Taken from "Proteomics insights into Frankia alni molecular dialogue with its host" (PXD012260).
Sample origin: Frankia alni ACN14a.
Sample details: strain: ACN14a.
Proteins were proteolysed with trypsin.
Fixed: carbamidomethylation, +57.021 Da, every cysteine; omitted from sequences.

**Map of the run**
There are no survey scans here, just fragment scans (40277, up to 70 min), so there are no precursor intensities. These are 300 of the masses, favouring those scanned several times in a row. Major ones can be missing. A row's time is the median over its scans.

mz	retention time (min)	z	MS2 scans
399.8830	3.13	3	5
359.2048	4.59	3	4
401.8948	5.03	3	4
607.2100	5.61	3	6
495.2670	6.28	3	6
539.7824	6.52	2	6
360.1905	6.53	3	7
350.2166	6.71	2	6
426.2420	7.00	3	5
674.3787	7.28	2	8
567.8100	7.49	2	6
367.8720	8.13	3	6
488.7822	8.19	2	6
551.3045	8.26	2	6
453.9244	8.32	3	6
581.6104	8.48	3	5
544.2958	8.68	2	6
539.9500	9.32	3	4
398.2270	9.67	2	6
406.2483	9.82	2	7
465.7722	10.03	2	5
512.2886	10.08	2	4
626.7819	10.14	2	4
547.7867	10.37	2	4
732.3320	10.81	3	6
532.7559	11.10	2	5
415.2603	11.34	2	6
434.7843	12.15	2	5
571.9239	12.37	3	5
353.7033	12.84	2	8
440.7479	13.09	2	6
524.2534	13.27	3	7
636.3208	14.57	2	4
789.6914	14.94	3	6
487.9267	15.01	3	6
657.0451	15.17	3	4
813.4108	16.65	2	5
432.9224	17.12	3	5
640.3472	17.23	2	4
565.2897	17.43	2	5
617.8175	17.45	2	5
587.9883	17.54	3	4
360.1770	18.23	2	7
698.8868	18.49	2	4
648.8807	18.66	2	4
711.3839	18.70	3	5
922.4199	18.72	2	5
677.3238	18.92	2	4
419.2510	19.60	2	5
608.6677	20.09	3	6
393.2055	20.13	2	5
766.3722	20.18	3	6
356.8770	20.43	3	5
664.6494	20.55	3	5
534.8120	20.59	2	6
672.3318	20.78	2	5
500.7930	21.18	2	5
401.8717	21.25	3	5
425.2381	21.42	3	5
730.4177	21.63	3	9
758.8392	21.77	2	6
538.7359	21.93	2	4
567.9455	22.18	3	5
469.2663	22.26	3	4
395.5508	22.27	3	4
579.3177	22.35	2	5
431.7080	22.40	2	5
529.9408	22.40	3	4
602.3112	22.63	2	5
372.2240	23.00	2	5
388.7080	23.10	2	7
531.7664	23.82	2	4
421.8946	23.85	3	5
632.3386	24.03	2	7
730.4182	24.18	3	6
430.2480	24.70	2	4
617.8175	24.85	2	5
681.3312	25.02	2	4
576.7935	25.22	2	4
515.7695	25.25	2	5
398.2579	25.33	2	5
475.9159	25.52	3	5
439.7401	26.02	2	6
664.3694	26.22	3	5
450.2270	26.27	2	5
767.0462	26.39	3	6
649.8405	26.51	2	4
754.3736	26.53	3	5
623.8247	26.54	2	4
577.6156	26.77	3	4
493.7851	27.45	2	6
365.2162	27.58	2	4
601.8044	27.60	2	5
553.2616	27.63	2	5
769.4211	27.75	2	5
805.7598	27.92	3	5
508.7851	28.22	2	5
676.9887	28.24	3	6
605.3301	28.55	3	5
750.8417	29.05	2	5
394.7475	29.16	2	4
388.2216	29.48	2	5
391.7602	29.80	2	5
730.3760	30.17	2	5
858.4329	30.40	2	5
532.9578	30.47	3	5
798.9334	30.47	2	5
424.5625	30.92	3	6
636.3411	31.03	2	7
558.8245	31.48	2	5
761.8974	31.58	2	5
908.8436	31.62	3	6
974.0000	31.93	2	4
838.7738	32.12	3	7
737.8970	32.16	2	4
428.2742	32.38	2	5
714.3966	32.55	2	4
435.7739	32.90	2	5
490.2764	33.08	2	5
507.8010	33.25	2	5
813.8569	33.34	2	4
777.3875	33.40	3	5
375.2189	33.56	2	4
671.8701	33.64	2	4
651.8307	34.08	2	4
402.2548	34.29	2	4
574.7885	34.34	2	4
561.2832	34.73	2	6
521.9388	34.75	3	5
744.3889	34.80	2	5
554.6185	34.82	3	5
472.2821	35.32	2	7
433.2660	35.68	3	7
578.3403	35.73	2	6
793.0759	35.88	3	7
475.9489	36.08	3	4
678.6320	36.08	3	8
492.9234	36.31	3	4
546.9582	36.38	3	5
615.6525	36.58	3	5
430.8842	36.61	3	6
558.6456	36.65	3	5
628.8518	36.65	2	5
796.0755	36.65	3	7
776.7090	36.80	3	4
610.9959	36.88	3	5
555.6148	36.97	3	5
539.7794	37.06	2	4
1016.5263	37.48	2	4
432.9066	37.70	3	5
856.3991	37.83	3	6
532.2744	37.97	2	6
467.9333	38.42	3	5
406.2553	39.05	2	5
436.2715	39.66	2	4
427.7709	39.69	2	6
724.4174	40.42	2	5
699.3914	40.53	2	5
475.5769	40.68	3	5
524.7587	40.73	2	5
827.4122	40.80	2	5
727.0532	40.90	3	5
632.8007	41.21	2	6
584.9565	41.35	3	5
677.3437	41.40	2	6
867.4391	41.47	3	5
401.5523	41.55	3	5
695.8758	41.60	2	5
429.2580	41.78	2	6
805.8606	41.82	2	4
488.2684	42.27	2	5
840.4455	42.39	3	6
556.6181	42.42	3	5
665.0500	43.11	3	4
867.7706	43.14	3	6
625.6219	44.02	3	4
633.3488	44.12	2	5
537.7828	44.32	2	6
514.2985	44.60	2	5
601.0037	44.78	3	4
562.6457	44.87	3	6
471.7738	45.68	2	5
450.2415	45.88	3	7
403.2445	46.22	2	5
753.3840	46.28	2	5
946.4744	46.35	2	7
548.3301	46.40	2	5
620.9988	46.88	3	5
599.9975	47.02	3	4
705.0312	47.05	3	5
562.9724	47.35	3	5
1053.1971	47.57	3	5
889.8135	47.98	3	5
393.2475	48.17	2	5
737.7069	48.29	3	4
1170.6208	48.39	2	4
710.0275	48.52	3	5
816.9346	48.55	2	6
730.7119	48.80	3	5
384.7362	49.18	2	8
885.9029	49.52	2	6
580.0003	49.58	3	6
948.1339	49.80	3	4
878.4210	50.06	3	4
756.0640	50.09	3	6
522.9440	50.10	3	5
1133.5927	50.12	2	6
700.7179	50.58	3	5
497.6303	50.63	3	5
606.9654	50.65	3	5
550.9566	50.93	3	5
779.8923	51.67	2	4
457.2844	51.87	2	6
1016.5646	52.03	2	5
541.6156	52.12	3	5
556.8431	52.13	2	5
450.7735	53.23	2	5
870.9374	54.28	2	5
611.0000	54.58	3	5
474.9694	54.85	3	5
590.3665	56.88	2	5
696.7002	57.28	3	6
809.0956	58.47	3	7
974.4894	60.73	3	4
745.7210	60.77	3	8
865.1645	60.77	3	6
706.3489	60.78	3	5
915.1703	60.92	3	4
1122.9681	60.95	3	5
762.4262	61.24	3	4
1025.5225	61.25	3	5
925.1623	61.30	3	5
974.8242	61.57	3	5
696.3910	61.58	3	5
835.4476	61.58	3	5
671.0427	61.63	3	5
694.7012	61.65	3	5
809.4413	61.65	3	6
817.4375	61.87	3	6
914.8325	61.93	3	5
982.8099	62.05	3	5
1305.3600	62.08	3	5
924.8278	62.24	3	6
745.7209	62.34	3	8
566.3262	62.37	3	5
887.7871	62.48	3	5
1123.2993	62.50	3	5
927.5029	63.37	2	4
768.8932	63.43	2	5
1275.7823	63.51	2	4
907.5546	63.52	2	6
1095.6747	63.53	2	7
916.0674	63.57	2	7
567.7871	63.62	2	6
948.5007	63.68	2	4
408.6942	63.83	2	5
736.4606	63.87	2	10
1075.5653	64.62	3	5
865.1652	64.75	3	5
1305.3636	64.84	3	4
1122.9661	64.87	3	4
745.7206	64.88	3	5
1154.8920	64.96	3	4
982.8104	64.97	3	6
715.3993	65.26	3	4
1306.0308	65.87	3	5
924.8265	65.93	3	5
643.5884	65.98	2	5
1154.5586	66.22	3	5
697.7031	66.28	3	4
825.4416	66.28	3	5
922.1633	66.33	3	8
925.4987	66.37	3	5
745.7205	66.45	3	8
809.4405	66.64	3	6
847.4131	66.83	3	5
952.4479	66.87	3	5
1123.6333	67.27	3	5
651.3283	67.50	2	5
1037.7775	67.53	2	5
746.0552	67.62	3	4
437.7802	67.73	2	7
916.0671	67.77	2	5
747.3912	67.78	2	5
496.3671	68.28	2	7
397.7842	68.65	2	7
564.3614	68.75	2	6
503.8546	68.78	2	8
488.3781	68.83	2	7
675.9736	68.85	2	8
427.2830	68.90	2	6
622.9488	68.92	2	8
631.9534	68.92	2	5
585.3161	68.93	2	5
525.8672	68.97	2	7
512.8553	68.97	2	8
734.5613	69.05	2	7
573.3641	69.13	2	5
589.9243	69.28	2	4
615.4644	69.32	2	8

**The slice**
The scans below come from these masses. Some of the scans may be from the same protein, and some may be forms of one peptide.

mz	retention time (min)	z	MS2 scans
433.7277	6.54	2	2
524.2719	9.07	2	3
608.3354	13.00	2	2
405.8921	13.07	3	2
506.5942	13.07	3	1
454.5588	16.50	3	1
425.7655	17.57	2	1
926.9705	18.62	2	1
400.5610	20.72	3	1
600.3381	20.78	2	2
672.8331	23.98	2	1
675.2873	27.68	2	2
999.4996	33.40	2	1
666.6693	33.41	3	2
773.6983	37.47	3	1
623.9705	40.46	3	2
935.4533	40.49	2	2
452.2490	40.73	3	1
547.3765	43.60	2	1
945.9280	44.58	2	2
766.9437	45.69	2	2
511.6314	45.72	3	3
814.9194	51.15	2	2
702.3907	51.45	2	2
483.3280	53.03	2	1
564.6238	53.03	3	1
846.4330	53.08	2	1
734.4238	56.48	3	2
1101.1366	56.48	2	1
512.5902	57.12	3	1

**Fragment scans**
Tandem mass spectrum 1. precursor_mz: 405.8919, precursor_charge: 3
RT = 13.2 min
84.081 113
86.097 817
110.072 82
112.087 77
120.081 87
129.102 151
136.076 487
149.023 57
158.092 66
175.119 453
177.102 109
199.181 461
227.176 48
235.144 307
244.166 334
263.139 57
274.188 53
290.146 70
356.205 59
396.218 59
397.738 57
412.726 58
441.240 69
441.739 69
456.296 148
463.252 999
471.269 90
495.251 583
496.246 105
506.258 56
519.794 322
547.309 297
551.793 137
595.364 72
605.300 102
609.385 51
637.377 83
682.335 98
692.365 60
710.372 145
Peaks accounted for: 86.097: imm. L/I | 112.087: imm. R-17 | 158.092: y1-17 | 175.119: y1 | 199.181: a2 | 227.176: b2 | 356.205: y3-18 | 412.726: b7-18^2+ | 463.252: y8-64^2+ | 471.269: y4 | 495.251: y8^2+ | 519.794: y9-64^2+ | 551.793: y9^2+
Proposed peptide: LITM(ox)NRPQAR, probability 90%

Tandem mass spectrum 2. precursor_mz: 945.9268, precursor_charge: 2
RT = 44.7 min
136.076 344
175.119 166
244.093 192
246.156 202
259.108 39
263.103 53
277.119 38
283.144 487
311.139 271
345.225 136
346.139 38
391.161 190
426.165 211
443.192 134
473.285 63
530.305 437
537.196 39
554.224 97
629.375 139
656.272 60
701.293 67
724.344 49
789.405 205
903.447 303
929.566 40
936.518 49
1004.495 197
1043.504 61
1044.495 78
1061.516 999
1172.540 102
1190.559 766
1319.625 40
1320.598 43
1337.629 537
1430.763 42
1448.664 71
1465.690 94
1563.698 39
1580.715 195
Peaks accounted for: 136.076: imm. Y | 175.119: y1 | 244.093: DQ internal | 246.156: y2 | 259.108: FE-18 internal | 263.103: FD internal | 277.119: FE internal | 283.144: a2 | 311.139: b2 | 345.225: y3 | 391.161: FDQ internal | 426.165: b3 | 473.285: y4 | 530.305: y5 | 537.196: b4-17 | 554.224: b4 | 629.375: y6 | 701.293: b5 | 724.344: y13-18^2+ | 789.405: y7 | 903.447: y8 | 1004.495: y9 | 1043.504: y10-18 | 1044.495: y10-17 | 1061.516: y10 | 1172.540: y11-18 | 1190.559: y11 | 1319.625: y12-18 | 1320.598: y12-17 | 1337.629: y12 | 1448.664: y13-17 | 1465.690: y13 | 1563.698: y14-17 | 1580.715: y14
Proposed peptide: YFDQFEGTNCVGQVAR, probability 99%

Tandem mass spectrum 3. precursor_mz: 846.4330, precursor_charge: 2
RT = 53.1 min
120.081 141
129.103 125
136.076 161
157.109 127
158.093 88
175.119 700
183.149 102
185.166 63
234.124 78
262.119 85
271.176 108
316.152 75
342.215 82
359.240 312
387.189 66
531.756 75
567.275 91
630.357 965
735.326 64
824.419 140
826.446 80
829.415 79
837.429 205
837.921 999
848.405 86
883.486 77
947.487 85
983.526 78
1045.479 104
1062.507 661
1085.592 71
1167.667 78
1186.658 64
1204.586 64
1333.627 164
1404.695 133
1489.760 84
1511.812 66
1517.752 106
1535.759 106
Peaks accounted for: 157.109: y1-18 | 158.093: y1-17 | 175.119: y1 | 271.176: y2-17 | 342.215: y3-17 | 359.240: y3 | 531.756: b10^2+ | 567.275: b11^2+ | 630.357: y6 | 735.326: b7 | 826.446: y8-18 | 837.429: p-18^2+ | 837.921: p-17^2+ | 848.405: b8 | 947.487: b9 | 1045.479: b10-17 | 1062.507: b10 | 1085.592: y11 | 1186.658: y12 | 1204.586: b12 | 1333.627: b13 | 1404.695: y14 | 1489.760: a15 | 1517.752: b15 | 1535.759: y15
Proposed peptide: RMSMTGALVDAAEALR, probability 99%

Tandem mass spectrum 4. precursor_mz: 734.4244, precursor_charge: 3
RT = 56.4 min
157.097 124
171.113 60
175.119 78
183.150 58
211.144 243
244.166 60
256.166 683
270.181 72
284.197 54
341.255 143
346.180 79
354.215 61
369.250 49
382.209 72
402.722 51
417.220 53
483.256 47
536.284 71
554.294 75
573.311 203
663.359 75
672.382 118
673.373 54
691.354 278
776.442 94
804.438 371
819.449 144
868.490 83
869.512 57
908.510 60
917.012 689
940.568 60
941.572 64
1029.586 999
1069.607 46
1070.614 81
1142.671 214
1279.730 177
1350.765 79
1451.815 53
Peaks accounted for: 157.097: b2 | 171.113: GL internal | 175.119: y1 | 183.150: LP-28 internal | 211.144: LP internal | 256.166: b3 | 270.181: GVL internal | 341.255: a4 | 369.250: b4 | 382.209: PGGGL internal | 417.220: y4 | 483.256: PGGGLT internal | 573.311: y6 | 672.382: y7 | 819.449: y8 | 868.490: y18^2+ | 917.012: y19^2+ | 1029.586: y10 | 1142.671: y11 | 1279.730: y12 | 1350.765: y13 | 1451.815: y14
Proposed peptide: VGVLPGGGLTAHLPLFVGVGNAR, probability 99%

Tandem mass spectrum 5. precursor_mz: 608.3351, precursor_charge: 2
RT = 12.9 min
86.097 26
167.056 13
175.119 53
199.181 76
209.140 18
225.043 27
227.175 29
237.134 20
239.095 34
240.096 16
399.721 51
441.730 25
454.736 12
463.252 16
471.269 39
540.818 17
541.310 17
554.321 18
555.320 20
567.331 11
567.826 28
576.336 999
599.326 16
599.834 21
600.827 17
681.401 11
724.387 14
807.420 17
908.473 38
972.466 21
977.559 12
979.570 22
The same neutral mass as scan 1, at another charge and at about the same time. Recurring here: that scan's b2, y1 and y4.
Peaks accounted for: 86.097: imm. L/I | 175.119: y1 | 199.181: a2 | 227.175: b2 | 471.269: y4 | 576.336: p-64^2+ | 599.326: p-18^2+ | 681.401: b6-64 | 724.387: y6-17 | 972.466: y8-17 | 977.559: b9-64
Proposed peptide: LITM(ox)NRPQAR, probability 90%

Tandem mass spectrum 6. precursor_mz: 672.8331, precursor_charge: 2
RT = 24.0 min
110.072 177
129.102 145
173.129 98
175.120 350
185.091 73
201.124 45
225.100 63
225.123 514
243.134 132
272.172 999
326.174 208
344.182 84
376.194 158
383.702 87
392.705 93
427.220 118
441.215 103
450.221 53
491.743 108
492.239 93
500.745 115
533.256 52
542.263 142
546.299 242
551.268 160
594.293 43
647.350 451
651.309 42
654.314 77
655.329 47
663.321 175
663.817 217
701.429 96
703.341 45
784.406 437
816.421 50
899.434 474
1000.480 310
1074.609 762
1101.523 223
Peaks accounted for: none
Proposed peptide: none found

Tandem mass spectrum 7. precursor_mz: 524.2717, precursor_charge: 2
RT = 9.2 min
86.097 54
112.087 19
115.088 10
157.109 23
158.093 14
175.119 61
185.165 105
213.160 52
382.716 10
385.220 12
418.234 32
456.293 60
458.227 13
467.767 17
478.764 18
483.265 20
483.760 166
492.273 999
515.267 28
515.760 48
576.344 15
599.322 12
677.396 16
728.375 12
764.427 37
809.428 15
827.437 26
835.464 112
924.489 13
Peaks accounted for: 112.087: imm. R-17 | 157.109: y1-18 | 158.093: y1-17 | 175.119: y1 | 385.220: b3 | 492.273: p-64^2+ | 515.267: p-18^2+ | 515.760: p-17^2+ | 599.322: y6-64 | 809.428: b8-64 | 827.437: y8-64
Proposed peptide: RVEVM(ox)AGNR, probability 90%

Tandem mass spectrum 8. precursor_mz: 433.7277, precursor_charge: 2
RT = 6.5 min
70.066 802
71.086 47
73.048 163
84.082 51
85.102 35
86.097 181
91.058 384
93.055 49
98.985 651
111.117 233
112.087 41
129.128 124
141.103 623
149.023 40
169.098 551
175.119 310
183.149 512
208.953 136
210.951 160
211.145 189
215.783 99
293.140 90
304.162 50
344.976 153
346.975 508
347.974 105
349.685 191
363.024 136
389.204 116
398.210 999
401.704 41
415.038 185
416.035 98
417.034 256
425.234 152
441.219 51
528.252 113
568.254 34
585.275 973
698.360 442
Peaks accounted for: 70.066: imm. P | 86.097: imm. L/I | 112.087: imm. R-17 | 141.103: a2 | 169.098: b2 | 175.119: y1 | 183.149: PL-28 internal | 211.145: PL internal | 293.140: y5^2+ | 304.162: y2 | 349.685: y6^2+ | 389.204: y7-18^2+ | 398.210: y7^2+ | 441.219: y3 | 528.252: y4 | 568.254: y5-17 | 585.275: y5 | 698.360: y6
Proposed peptide: APLGSHER, probability 99%

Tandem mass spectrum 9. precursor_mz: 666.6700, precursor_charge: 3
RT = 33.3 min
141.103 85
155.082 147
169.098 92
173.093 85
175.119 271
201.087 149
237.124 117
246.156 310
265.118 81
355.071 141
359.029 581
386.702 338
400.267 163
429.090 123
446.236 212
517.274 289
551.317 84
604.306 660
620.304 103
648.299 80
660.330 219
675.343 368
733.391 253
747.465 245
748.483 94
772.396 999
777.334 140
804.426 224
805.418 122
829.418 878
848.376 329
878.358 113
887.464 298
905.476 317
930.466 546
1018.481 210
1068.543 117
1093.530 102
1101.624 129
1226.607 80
Peaks accounted for: 141.103: PA-28 internal | 155.082: GP internal | 169.098: PA internal | 173.093: AT internal | 175.119: y1 | 201.087: AE internal | 237.124: TY-28 internal | 246.156: y2 | 265.118: TY internal | 386.702: y8^2+ | 446.236: y4 | 517.274: y5 | 604.306: y6 | 620.304: b6 | 675.343: y7 | 733.391: b7 | 772.396: y8 | 804.426: b8 | 829.418: y9 | 887.464: b9-18 | 905.476: b9 | 930.466: y10 | 1068.543: b10 | 1093.530: y11 | 1226.607: b12
Proposed peptide: KVYGDGIATYTGPASAAEAR, probability 99%

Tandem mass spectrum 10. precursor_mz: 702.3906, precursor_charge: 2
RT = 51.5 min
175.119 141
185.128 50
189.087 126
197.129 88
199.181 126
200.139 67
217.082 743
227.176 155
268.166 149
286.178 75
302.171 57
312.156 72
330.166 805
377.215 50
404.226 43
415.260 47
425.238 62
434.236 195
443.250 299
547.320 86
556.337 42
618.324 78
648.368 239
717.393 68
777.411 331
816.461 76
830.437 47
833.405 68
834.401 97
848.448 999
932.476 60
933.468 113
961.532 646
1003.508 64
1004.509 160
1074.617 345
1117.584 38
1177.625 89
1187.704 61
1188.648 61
Peaks accounted for: 175.119: y1 | 185.128: IA internal | 189.087: a2 | 199.181: IL-28 internal | 217.082: b2 | 227.176: IL internal | 302.171: a3 | 312.156: b3-18 | 330.166: b3 | 377.215: y3 | 425.238: b4-18 | 434.236: y4 | 443.250: b4 | 547.320: y5 | 556.337: b5 | 648.368: y6 | 777.411: y7 | 830.437: y8-18 | 848.448: y8 | 961.532: y9 | 1074.617: y10 | 1187.704: y11
Proposed peptide: SEILIAETLGTTR, probability 99%

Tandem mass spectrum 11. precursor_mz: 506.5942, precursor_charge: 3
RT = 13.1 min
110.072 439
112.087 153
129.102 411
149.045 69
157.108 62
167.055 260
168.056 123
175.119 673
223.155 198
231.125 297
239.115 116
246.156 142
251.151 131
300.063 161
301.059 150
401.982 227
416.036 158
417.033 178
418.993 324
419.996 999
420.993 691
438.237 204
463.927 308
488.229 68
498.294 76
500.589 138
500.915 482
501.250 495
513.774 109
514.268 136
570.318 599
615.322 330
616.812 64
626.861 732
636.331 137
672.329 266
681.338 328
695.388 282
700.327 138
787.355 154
Peaks accounted for: 112.087: imm. R-17 | 157.108: y1-18 | 175.119: y1 | 438.237: y8^2+ | 500.589: p-18^3+ | 500.915: p-17^3+ | 501.250: p-17^3+ isotope | 514.268: b4 | 615.322: y5-17 | 616.812: y11^2+ | 672.329: b12^2+ | 681.338: y12^2+ | 700.327: b6 | 787.355: b7
Proposed peptide: REVEEGSVSVRDR, probability 99%

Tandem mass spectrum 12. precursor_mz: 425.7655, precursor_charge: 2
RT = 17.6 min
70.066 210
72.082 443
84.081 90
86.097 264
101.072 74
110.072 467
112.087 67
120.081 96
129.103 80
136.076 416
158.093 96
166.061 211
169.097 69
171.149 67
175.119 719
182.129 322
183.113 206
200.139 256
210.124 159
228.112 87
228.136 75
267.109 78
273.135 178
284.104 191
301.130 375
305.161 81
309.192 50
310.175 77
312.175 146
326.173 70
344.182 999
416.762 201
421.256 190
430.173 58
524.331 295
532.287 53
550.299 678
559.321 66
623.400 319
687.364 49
Peaks accounted for: 72.082: imm. V | 86.097: imm. L/I | 101.072: a1 | 110.072: imm. H | 112.087: imm. R-17 | 158.093: y1-17 | 175.119: y1 | 200.139: a2 | 210.124: b2-18 | 228.136: b2 | 309.192: b3-18 | 310.175: b3-17 | 312.175: y2 | 416.762: p-18^2+ | 524.331: y4 | 623.400: y5
Proposed peptide: QVVVIHR, probability 95%

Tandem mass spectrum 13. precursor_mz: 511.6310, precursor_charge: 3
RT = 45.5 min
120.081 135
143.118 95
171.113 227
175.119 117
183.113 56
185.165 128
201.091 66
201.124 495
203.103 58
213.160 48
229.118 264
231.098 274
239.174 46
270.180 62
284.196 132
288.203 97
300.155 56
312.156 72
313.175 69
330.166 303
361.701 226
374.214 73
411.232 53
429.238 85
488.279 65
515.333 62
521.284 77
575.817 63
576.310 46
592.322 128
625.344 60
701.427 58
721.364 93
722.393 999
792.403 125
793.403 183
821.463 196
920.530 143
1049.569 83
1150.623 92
Peaks accounted for: 143.118: a2 | 171.113: b2 | 175.119: y1 | 183.113: VT-18 internal | 185.165: LV-28 internal | 201.124: VT internal | 203.103: TE-28 internal | 213.160: LV internal | 231.098: TE internal | 270.180: GLV internal | 284.196: b3 | 288.203: y2 | 312.156: VTE-18 internal | 313.175: y5^2+ | 330.166: VTE internal | 361.701: y6^2+ | 411.232: y7^2+ | 429.238: VTEV internal | 488.279: y4 | 575.817: y10^2+ | 625.344: y5 | 722.393: y6 | 821.463: y7 | 920.530: y8 | 1049.569: y9 | 1150.623: y10
Proposed peptide: IGLVTEVVPHAELR, probability 99%
Further peaks fit a co-eluting peptide: DLAEAFGAAR, charge 2, m/z 510.76; its peaks: 229.118: b2 | 300.155: b3 | 374.214: y4 | 521.284: y5 | 592.322: y6 | 721.364: y7 | 792.403: y8

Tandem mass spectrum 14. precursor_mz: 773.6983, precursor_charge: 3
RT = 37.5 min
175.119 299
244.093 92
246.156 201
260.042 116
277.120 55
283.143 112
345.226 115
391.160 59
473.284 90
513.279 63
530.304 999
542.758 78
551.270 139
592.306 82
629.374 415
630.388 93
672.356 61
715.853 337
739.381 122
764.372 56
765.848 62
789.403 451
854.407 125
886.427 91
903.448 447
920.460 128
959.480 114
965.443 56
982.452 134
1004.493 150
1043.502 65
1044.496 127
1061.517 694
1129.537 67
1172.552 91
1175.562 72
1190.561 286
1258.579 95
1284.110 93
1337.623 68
Compared with scan 2, this peptide measures about 428.23 Da heavier. Recurring here: scan 2's y5, y6, y7, y8, y9, y10, y11 and y12. Moved by the same mass: that scan's b2 to 739.381 (b6 here), b3 to 854.407 (b7 here), b4 to 982.452 (b8 here), b5 to 1129.537 (b9 here).
Peaks accounted for: 175.119: y1 | 244.093: DQ internal | 246.156: y2 | 277.120: FE internal | 283.143: b3-18 | 345.226: y3 | 391.160: FDQ internal | 473.284: y4 | 513.279: y5-17 | 530.304: y5 | 592.306: b5 | 629.374: y6 | 739.381: b6 | 765.848: b13^2+ | 789.403: y7 | 854.407: b7 | 886.427: y8-17 | 903.448: y8 | 965.443: b8-17 | 982.452: b8 | 1004.493: y9 | 1043.502: y10-18 | 1044.496: y10-17 | 1061.517: y10 | 1129.537: b9 | 1172.552: y11-18 | 1190.561: y11 | 1258.579: b10 | 1337.623: y12
Proposed peptide: DGKKYFDQFEGTNCVGQVAR, probability 99%

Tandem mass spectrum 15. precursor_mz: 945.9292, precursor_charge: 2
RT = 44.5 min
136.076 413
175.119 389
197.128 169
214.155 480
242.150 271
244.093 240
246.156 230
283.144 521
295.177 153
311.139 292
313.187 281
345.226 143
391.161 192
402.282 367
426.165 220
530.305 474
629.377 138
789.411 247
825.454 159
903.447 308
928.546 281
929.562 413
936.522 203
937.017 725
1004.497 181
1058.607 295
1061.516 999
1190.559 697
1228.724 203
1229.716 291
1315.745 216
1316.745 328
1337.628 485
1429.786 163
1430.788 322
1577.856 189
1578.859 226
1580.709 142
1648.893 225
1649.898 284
The same precursor as scan 2 and at about the same time. Shared peaks include scan 2's y6, y7, y8, y9, y10, y11, y12 and y14.
Peaks accounted for: 136.076: imm. Y | 175.119: y1 | 244.093: DQ internal | 246.156: y2 | 283.144: a2 | 311.139: b2 | 345.226: y3 | 391.161: FDQ internal | 426.165: b3 | 530.305: y5 | 629.377: y6 | 789.411: y7 | 903.447: y8 | 1004.497: y9 | 1061.516: y10 | 1190.559: y11 | 1337.628: y12 | 1580.709: y14
Proposed peptide: YFDQFEGTNCVGQVAR, probability 99%

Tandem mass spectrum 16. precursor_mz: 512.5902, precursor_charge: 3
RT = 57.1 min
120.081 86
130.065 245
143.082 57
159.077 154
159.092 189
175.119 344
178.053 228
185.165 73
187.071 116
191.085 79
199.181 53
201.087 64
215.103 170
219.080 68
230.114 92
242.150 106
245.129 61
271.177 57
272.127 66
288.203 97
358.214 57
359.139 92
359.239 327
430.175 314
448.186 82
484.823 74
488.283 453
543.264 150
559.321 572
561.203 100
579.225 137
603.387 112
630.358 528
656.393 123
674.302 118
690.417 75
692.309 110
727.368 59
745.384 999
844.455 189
Against scan 3, the neutral mass is about 156.10 Da lighter. The peaks in common include that scan's y1, y3 and y6. Shifted by that mass: scan 3's b7 to 579.225 (b6 here), b8 to 692.309 (b7 here).
Peaks accounted for: 143.082: AA internal | 159.077: TG internal | 175.119: y1 | 187.071: DA internal | 191.085: a2 | 201.087: AE internal | 215.103: VD internal | 219.080: b2 | 230.114: TGA internal | 242.150: GAL internal | 271.177: y2-17 | 288.203: y2 | 359.239: y3 | 488.283: y4 | 559.321: y5 | 579.225: b6 | 630.358: y6 | 674.302: b7-18 | 692.309: b7 | 727.368: y7-18 | 745.384: y7 | 844.455: y8
Proposed peptide: MSMTGALVDAAEALR, probability 99%

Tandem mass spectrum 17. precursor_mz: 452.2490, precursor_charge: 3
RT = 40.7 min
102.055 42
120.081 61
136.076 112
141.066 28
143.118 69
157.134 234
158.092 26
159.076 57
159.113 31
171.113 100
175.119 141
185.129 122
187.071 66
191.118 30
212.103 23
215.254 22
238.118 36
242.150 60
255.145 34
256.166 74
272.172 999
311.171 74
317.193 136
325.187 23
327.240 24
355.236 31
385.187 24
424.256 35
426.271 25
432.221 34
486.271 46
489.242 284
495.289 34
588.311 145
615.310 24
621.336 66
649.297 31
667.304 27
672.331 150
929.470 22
Peaks accounted for: 102.055: imm. E | 141.066: AS-18 internal | 143.118: AV-28 internal | 157.134: a2 | 158.092: y1-17 | 159.076: AS internal | 171.113: AV internal | 175.119: y1 | 185.129: b2 | 187.071: GE internal | 242.150: AVA internal | 255.145: y2-17 | 256.166: b3 | 272.172: y2 | 327.240: a4 | 355.236: b4 | 426.271: b5 | 486.271: y4 | 615.310: y5 | 672.331: y6 | 929.470: y9
Proposed peptide: ALAVAASVGEVDPR, probability 99%
Further peaks fit a co-eluting peptide: FGPTTYVVGDAAR, charge 3, m/z 451.90; its peaks: 317.193: y3 | 432.221: y4 | 489.242: y5 | 588.311: y6 | 667.304: b6

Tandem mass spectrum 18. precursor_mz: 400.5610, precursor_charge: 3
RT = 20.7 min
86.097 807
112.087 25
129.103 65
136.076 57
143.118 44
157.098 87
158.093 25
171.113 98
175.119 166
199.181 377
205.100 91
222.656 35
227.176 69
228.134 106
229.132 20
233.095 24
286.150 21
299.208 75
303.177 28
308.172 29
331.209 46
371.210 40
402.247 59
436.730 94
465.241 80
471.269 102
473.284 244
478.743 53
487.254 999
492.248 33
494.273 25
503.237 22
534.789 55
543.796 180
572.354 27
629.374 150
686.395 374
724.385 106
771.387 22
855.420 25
Relative to scan 1, the neutral mass is about 15.99 Da lighter. Shared peaks include that scan's b2, y1 and y4. Moved by the same mass, divided by the ion's charge: that scan's y8^2+ to 487.254, y9^2+ to 543.796.
Peaks accounted for: 86.097: imm. L/I | 112.087: imm. R-17 | 158.093: y1-17 | 175.119: y1 | 199.181: a2 | 205.100: TM-28 internal | 227.176: b2 | 229.132: y2-17 | 233.095: TM internal | 371.210: y6^2+ | 436.730: y7^2+ | 471.269: y4 | 478.743: y8-17^2+ | 487.254: y8^2+ | 503.237: TMNR internal | 534.789: y9-18^2+ | 543.796: y9^2+ | 724.385: y6-17 | 855.420: y7-17
Proposed peptide: LITMNRPQAR, probability 99%

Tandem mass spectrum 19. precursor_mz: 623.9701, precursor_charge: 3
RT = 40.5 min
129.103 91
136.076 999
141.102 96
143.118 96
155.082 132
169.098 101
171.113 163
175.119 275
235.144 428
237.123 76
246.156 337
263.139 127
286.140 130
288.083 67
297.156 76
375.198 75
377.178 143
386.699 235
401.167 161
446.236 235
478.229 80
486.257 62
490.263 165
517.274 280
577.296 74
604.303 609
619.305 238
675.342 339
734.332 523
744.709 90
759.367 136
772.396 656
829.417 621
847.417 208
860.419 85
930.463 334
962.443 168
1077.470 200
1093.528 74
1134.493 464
Against scan 9, the neutral mass is about 128.10 Da lighter. Shared peaks include that scan's y5, y6, y7, y8, y8^2+, y9, y10 and y11.
Peaks accounted for: 136.076: imm. Y | 141.102: PA-28 internal | 143.118: GI-28 internal | 155.082: GP internal | 169.098: PA internal | 171.113: GI internal | 175.119: y1 | 235.144: a2 | 246.156: y2 | 263.139: b2 | 286.140: DGI internal | 375.198: y3 | 386.699: y8^2+ | 446.236: y4 | 517.274: y5 | 604.303: y6 | 675.342: y7 | 759.367: b8-18 | 772.396: y8 | 829.417: y9 | 930.463: y10 | 1093.528: y11
Proposed peptide: VYGDGIATYTGPASAAEAR, probability 99%

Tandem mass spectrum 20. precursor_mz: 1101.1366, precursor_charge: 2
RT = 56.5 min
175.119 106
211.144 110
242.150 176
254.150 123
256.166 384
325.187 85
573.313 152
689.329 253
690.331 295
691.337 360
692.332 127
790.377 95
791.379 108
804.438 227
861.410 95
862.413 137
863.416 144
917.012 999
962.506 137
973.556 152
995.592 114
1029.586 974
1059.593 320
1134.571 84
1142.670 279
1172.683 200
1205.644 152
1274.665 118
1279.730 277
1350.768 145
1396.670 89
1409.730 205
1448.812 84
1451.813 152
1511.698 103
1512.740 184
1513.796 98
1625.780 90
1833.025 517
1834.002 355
The same neutral mass as scan 4, at another charge and at about the same time. Recurring here: that scan's y1, y6, y10, y11, y12, y13, y14 and y19^2+.
Peaks accounted for: 175.119: y1 | 211.144: LP internal | 256.166: b3 | 325.187: LPGG internal | 573.313: y6 | 917.012: y19^2+ | 973.556: y20^2+ | 1029.586: y10 | 1059.593: b12 | 1142.670: y11 | 1172.683: b13 | 1279.730: y12 | 1350.768: y13 | 1451.813: y14 | 1833.025: y19
Proposed peptide: VGVLPGGGLTAHLPLFVGVGNAR, probability 90%

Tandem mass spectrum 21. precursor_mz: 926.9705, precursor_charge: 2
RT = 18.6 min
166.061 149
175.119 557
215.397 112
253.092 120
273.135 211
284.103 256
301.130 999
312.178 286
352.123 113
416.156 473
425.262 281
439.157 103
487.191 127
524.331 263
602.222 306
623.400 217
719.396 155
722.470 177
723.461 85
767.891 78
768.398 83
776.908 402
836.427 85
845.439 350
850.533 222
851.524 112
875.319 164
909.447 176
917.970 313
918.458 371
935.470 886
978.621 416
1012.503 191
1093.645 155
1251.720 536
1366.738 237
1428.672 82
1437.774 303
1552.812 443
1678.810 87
Against scan 12, this peptide measures about 1002.41 Da heavier. Recurring here: scan 12's y1, y2, y4 and y5.
Peaks accounted for: 175.119: y1 | 253.092: HD internal | 273.135: a2 | 301.130: b2 | 312.178: y2 | 416.156: b3 | 425.262: y3 | 439.157: HDAD internal | 487.191: b4 | 524.331: y4 | 602.222: b5 | 623.400: y5 | 719.396: y13^2+ | 722.470: y6 | 768.398: y14-17^2+ | 776.908: y14^2+ | 836.427: y15-18^2+ | 845.439: y15^2+ | 850.533: y7 | 875.319: b8 | 917.970: p-18^2+ | 918.458: p-17^2+ | 978.621: y8 | 1093.645: y9 | 1251.720: y11 | 1366.738: y12 | 1428.672: b13 | 1437.774: y13 | 1552.812: y14 | 1678.810: b15
Proposed peptide: YHDADGTDKQVVVIHR, probability 99%

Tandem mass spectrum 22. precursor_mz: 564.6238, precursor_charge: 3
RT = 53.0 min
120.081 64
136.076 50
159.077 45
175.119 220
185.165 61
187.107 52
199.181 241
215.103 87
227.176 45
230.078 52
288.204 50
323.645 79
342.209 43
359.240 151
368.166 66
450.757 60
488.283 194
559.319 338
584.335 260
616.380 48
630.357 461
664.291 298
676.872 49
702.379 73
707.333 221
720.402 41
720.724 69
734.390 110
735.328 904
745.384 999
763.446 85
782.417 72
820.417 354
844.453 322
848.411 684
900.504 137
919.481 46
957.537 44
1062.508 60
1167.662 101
Same neutral mass as scan 3, in a different charge state and at about the same time. Shared peaks include that scan's b7, b8, b10, y1, y3 and y6.
Peaks accounted for: 159.077: TG internal | 175.119: y1 | 187.107: VD-28 internal | 215.103: VD internal | 288.204: y2 | 323.645: b6-18^2+ | 359.240: y3 | 368.166: b7^2+ | 488.283: y4 | 559.319: y5 | 630.357: y6 | 664.291: b6 | 707.333: a7 | 735.328: b7 | 745.384: y7 | 820.417: a8 | 844.453: y8 | 848.411: b8 | 957.537: y9 | 1062.508: b10
Proposed peptide: RMSMTGALVDAAEALR, probability 99%
Further peaks fit a co-eluting peptide: LLDGGAPGLHFITLNR, charge 3, m/z 565.32; its peaks: 227.176: b2 | 616.380: y5 | 763.446: y6 | 900.504: y7 | 1167.662: y10

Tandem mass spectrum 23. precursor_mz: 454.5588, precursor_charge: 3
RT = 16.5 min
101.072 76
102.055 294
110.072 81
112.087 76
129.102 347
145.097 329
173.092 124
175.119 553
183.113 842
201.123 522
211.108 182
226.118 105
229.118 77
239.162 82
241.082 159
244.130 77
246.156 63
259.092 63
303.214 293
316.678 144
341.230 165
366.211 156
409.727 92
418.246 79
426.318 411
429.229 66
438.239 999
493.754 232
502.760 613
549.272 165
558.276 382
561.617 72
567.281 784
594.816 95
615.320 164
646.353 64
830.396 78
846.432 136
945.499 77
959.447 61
Peaks accounted for: 102.055: a1 | 112.087: imm. R-17 | 175.119: y1 | 201.123: a2 | 211.108: b2-18 | 226.118: GSV-18 internal | 229.118: b2 | 241.082: EE-18 internal | 244.130: GSV internal | 259.092: EE internal | 316.678: y5^2+ | 366.211: y6^2+ | 409.727: y7^2+ | 429.229: y8-18^2+ | 438.239: y8^2+ | 493.754: y9-18^2+ | 502.760: y9^2+ | 558.276: y10-18^2+ | 567.281: y10^2+ | 615.320: y5-17
Proposed peptide: EVEEGSVSVRDR, probability 99%

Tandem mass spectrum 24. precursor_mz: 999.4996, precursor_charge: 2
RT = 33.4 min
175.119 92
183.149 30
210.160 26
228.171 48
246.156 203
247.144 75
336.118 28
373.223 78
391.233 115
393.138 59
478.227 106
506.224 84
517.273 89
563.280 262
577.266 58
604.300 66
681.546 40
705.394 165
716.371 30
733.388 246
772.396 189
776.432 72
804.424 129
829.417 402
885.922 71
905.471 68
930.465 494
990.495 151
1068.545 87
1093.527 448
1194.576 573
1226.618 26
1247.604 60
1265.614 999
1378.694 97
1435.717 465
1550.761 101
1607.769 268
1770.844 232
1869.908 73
The same neutral mass as scan 9, at another charge and at about the same time. The peaks in common include scan 9's y1, y2, y5, y6, y8, y9, y10 and y11.
Peaks accounted for: 175.119: y1 | 210.160: b2-18 | 228.171: b2 | 246.156: y2 | 336.118: YGD internal | 373.223: b3-18 | 391.233: b3 | 393.138: YGDG internal | 517.273: y5 | 563.280: b5 | 604.300: y6 | 705.394: a7 | 733.388: b7 | 772.396: y8 | 776.432: a8 | 804.424: b8 | 829.417: y9 | 885.922: y18^2+ | 905.471: b9 | 930.465: y10 | 990.495: p-18^2+ | 1068.545: b10 | 1093.527: y11 | 1194.576: y12 | 1226.618: b12 | 1247.604: y13-18 | 1265.614: y13 | 1378.694: y14 | 1435.717: y15 | 1550.761: y16 | 1607.769: y17 | 1770.844: y18 | 1869.908: y19
Proposed peptide: KVYGDGIATYTGPASAAEAR, probability 99%

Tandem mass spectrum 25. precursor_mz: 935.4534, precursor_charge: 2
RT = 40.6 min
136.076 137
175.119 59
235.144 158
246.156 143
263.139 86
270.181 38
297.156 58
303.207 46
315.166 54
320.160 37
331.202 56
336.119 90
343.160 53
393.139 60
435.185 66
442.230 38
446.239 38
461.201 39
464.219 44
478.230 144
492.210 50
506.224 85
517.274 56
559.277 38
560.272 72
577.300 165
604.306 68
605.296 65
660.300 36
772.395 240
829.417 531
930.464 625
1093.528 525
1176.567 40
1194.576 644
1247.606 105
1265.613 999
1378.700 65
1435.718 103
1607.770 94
Same neutral mass as scan 19, in a different charge state and at about the same time. Recurring here: scan 19's y2, y4, y5, y6, y8, y9, y10 and y11.
Peaks accounted for: 136.076: imm. Y | 175.119: y1 | 235.144: a2 | 246.156: y2 | 263.139: b2 | 320.160: b3 | 336.119: YGD internal | 343.160: GDGI internal | 393.139: YGDG internal | 435.185: b4 | 446.239: y4 | 492.210: b5 | 517.274: y5 | 577.300: a6 | 604.306: y6 | 605.296: b6 | 772.395: y8 | 829.417: y9 | 930.464: y10 | 1093.528: y11 | 1176.567: y12-18 | 1194.576: y12 | 1247.606: y13-18 | 1265.613: y13 | 1378.700: y14 | 1435.718: y15 | 1607.770: y17
Proposed peptide: VYGDGIATYTGPASAAEAR, probability 99%

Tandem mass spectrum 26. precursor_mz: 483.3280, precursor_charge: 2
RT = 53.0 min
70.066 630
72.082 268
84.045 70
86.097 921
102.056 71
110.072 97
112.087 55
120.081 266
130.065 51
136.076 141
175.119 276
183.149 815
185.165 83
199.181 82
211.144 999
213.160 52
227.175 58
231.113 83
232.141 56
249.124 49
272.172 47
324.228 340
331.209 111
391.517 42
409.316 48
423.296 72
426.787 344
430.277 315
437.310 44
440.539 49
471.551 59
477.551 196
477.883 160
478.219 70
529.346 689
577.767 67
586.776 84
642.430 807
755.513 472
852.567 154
Peaks accounted for: 70.066: imm. P | 72.082: imm. V | 86.097: imm. L/I | 112.087: imm. R-17 | 175.119: y1 | 183.149: a2 | 185.165: IV-28 internal | 199.181: LI-28 internal | 211.144: b2 | 213.160: IV internal | 227.175: LI internal | 232.141: y2 | 324.228: b3 | 331.209: y3 | 409.316: a4 | 423.296: PLIV internal | 426.787: y8^2+ | 430.277: y4 | 437.310: b4 | 529.346: y5 | 642.430: y6 | 755.513: y7 | 852.567: y8
Proposed peptide: IPLIVVVGR, probability 99%

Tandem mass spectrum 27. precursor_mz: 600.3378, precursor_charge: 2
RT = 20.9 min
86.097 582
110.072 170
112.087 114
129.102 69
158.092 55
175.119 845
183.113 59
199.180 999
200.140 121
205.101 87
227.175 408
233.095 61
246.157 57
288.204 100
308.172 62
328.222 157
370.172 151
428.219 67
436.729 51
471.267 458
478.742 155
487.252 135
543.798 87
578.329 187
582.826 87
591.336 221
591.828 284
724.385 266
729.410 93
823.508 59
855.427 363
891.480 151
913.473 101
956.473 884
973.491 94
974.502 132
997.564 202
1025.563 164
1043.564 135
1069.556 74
Same neutral mass as scan 18, at another charge and at about the same time. Recurring here: scan 18's b2, y1, y4, y7^2+, y8^2+ and y9^2+.
Peaks accounted for: 86.097: imm. L/I | 112.087: imm. R-17 | 158.092: y1-17 | 175.119: y1 | 199.180: a2 | 205.101: TM-28 internal | 227.175: b2 | 233.095: TM internal | 246.157: y2 | 328.222: b3 | 428.219: y7-17^2+ | 436.729: y7^2+ | 471.267: y4 | 478.742: y8-17^2+ | 487.252: y8^2+ | 543.798: y9^2+ | 591.336: p-18^2+ | 591.828: p-17^2+ | 724.385: y6-17 | 729.410: b6 | 855.427: y7-17 | 956.473: y8-17 | 973.491: y8 | 997.564: a9 | 1025.563: b9 | 1069.556: y9-17
Proposed peptide: LITMNRPQAR, probability 99%

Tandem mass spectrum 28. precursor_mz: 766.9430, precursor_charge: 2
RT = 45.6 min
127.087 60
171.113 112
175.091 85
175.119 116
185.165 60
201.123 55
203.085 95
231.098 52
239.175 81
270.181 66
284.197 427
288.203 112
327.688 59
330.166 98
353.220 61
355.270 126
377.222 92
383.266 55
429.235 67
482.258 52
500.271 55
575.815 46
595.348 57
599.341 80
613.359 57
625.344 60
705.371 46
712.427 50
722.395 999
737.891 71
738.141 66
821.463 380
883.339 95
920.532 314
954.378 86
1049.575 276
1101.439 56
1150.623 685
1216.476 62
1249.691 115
Same neutral mass as scan 13, in a different charge state and at about the same time. The peaks in common include scan 13's y2, y5, y6, y7, y8, y9, y10 and y10^2+.
Peaks accounted for: 171.113: b2 | 175.119: y1 | 201.123: VT internal | 231.098: TE internal | 270.181: GLV internal | 284.197: b3 | 288.203: y2 | 330.166: VTE internal | 355.270: a4 | 383.266: b4 | 429.235: VTEV internal | 575.815: y10^2+ | 595.348: b6-18 | 613.359: b6 | 625.344: y5 | 705.371: y6-17 | 712.427: b7 | 722.395: y6 | 821.463: y7 | 920.532: y8 | 1049.575: y9 | 1150.623: y10 | 1249.691: y11
Proposed peptide: IGLVTEVVPHAELR, probability 99%
Further peaks fit a co-eluting peptide: AMLDFATCTECGR, charge 2, m/z 766.32; its peaks: 203.085: b2 | 883.339: y7 | 954.378: y8 | 1101.439: y9 | 1216.476: y10

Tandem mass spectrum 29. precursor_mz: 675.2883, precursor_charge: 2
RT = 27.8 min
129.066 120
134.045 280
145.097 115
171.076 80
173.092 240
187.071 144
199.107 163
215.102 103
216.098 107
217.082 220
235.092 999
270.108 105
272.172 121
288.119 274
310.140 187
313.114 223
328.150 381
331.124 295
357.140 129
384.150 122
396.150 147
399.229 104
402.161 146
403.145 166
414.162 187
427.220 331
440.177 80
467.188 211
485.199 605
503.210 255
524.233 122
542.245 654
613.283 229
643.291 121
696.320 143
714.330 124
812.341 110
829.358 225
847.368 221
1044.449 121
Peaks accounted for: 129.066: b2 | 134.045: y1 | 145.097: AT-28 internal | 173.092: AT internal | 187.071: DA internal | 199.107: TP internal | 215.102: VD internal | 216.098: b3 | 217.082: y2-18 | 235.092: y2 | 288.119: y3-18 | 310.140: PTE-18 internal | 313.114: b4-18 | 328.150: PTE internal | 331.124: b4 | 384.150: b5-18 | 402.161: b5 | 403.145: y4-18 | 427.220: PTEV internal | 485.199: b6-18 | 503.210: b6 | 542.245: PTEVD internal | 613.283: PTEVDA internal | 812.341: b9-18 | 829.358: y8-18 | 847.368: y8 | 1044.449: b11
Proposed peptide: AGSDATPTEVDATD, probability 99%

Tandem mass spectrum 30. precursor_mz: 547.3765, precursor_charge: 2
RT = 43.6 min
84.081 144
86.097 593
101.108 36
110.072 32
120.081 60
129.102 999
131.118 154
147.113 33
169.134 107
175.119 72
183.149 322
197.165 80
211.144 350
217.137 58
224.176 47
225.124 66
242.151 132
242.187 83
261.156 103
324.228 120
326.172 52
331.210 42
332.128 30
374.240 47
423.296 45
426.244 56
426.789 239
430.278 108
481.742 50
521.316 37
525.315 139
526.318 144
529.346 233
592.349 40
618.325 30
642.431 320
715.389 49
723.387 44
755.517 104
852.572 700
Against scan 26, this peptide measures about 128.10 Da heavier. Shared peaks include scan 26's y1, y3, y4, y5, y6, y7, y8 and y8^2+.
Peaks accounted for: 84.081: imm. K-17 | 86.097: imm. L/I | 101.108: a1 | 175.119: y1 | 183.149: IP-28 internal | 211.144: IP internal | 224.176: b2-18 | 242.187: b2 | 324.228: b6-17^2+ | 331.210: y3 | 423.296: b8-17^2+ | 426.789: y8^2+ | 430.278: y4 | 529.346: y5 | 642.431: y6 | 755.517: y7 | 852.572: y8
Proposed peptide: KIPLIVVVGR, probability 99%

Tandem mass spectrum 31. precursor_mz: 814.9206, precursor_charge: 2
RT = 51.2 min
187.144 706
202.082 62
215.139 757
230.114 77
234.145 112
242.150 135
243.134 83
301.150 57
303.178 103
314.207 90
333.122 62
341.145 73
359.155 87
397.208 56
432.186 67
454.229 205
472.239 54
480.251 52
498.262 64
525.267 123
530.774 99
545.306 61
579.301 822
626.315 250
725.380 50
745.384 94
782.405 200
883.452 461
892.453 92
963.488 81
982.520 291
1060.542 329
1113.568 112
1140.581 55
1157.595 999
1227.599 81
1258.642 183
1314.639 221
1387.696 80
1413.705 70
Peaks accounted for: 242.150: b3 | 243.134: IE internal | 303.178: y2 | 454.229: b5-18 | 472.239: b5 | 530.774: y9^2+ | 545.306: y4 | 579.301: y10^2+ | 745.384: y6 | 892.453: y7 | 963.488: y8 | 1060.542: y9 | 1157.595: y10 | 1258.642: y11 | 1387.696: y12
Proposed peptide: GAIETPPAFAEIEQR, probability 99%
Further peaks fit a co-eluting peptide: TLVSNMVTGVTAGYSK, charge 2, m/z 814.42; its peaks: 215.139: b2 | 234.145: y2 | 314.207: b3 | 397.208: y3 | 525.267: y5 | 626.315: y6 | 725.380: y7 | 782.405: y8 | 883.452: y9 | 982.520: y10 | 1113.568: y11 | 1227.599: y12 | 1314.639: y13 | 1413.705: y14

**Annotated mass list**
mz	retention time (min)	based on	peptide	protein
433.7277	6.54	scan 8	APLGSHER	thrS
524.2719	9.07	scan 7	RVEVM(ox)AGNR	Enoyl-CoA hydratase/isomerase (Q0RQ80)
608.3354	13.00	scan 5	LITM(ox)NRPQAR	Enoyl-CoA hydratase/isomerase (Q0RQ80)
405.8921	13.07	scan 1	LITM(ox)NRPQAR	Enoyl-CoA hydratase/isomerase (Q0RQ80)
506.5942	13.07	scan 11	REVEEGSVSVRDR	thrS
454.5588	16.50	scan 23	EVEEGSVSVRDR	thrS
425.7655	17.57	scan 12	QVVVIHR	thrS
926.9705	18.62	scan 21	YHDADGTDKQVVVIHR	thrS
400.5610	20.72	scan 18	LITMNRPQAR	Enoyl-CoA hydratase/isomerase (Q0RQ80)
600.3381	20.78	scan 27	LITMNRPQAR	Enoyl-CoA hydratase/isomerase (Q0RQ80)
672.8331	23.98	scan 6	no label	-
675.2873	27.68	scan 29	AGSDATPTEVDATD	thrS
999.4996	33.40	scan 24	KVYGDGIATYTGPASAAEAR	Enoyl-CoA hydratase/isomerase (Q0RQ80)
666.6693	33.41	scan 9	KVYGDGIATYTGPASAAEAR	Enoyl-CoA hydratase/isomerase (Q0RQ80)
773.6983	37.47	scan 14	DGKKYFDQFEGTNCVGQVAR	Enoyl-CoA hydratase/isomerase (Q0RQ80)
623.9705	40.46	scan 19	VYGDGIATYTGPASAAEAR	Enoyl-CoA hydratase/isomerase (Q0RQ80)
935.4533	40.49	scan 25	VYGDGIATYTGPASAAEAR	Enoyl-CoA hydratase/isomerase (Q0RQ80)
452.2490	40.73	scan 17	ALAVAASVGEVDPR	Enoyl-CoA hydratase/isomerase (Q0RQ80)
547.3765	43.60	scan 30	KIPLIVVVGR	thrS
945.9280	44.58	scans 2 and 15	YFDQFEGTNCVGQVAR	Enoyl-CoA hydratase/isomerase (Q0RQ80)
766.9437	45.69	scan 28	IGLVTEVVPHAELR	Enoyl-CoA hydratase/isomerase (Q0RQ80)
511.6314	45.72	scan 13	IGLVTEVVPHAELR	Enoyl-CoA hydratase/isomerase (Q0RQ80)
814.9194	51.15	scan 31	GAIETPPAFAEIEQR	Enoyl-CoA hydratase/isomerase (Q0RQ80)
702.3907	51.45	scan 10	SEILIAETLGTTR	Enoyl-CoA hydratase/isomerase (Q0RQ80)
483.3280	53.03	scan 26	IPLIVVVGR	thrS
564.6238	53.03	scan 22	RMSMTGALVDAAEALR	Enoyl-CoA hydratase/isomerase (Q0RQ80)
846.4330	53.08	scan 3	RMSMTGALVDAAEALR	Enoyl-CoA hydratase/isomerase (Q0RQ80)
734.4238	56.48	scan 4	VGVLPGGGLTAHLPLFVGVGNAR	Enoyl-CoA hydratase/isomerase (Q0RQ80)
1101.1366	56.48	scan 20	VGVLPGGGLTAHLPLFVGVGNAR	Enoyl-CoA hydratase/isomerase (Q0RQ80)
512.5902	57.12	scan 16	MSMTGALVDAAEALR	Enoyl-CoA hydratase/isomerase (Q0RQ80)

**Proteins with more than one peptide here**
- Scans 1, 2, 3, 4, 5, 7, 9, 10, 13, 14, 15, 16, 17, 18, 19, 20, 22, 24, 25, 27, 28 and 31: 13 peptides of Enoyl-CoA hydratase/isomerase (FRAAL1641, Q0RQ80). These scans cover residues 17-39, 87-106, 148-200, 203-216 and 223-266 of its 274 residues.
- Scans 8, 11, 12, 21, 23, 26, 29 and 30: 8 peptides of Threonine--tRNA ligase (thrS, Q0RTX6). These scans cover residues 522-545, 614-636 and 669-682 of its 682 residues.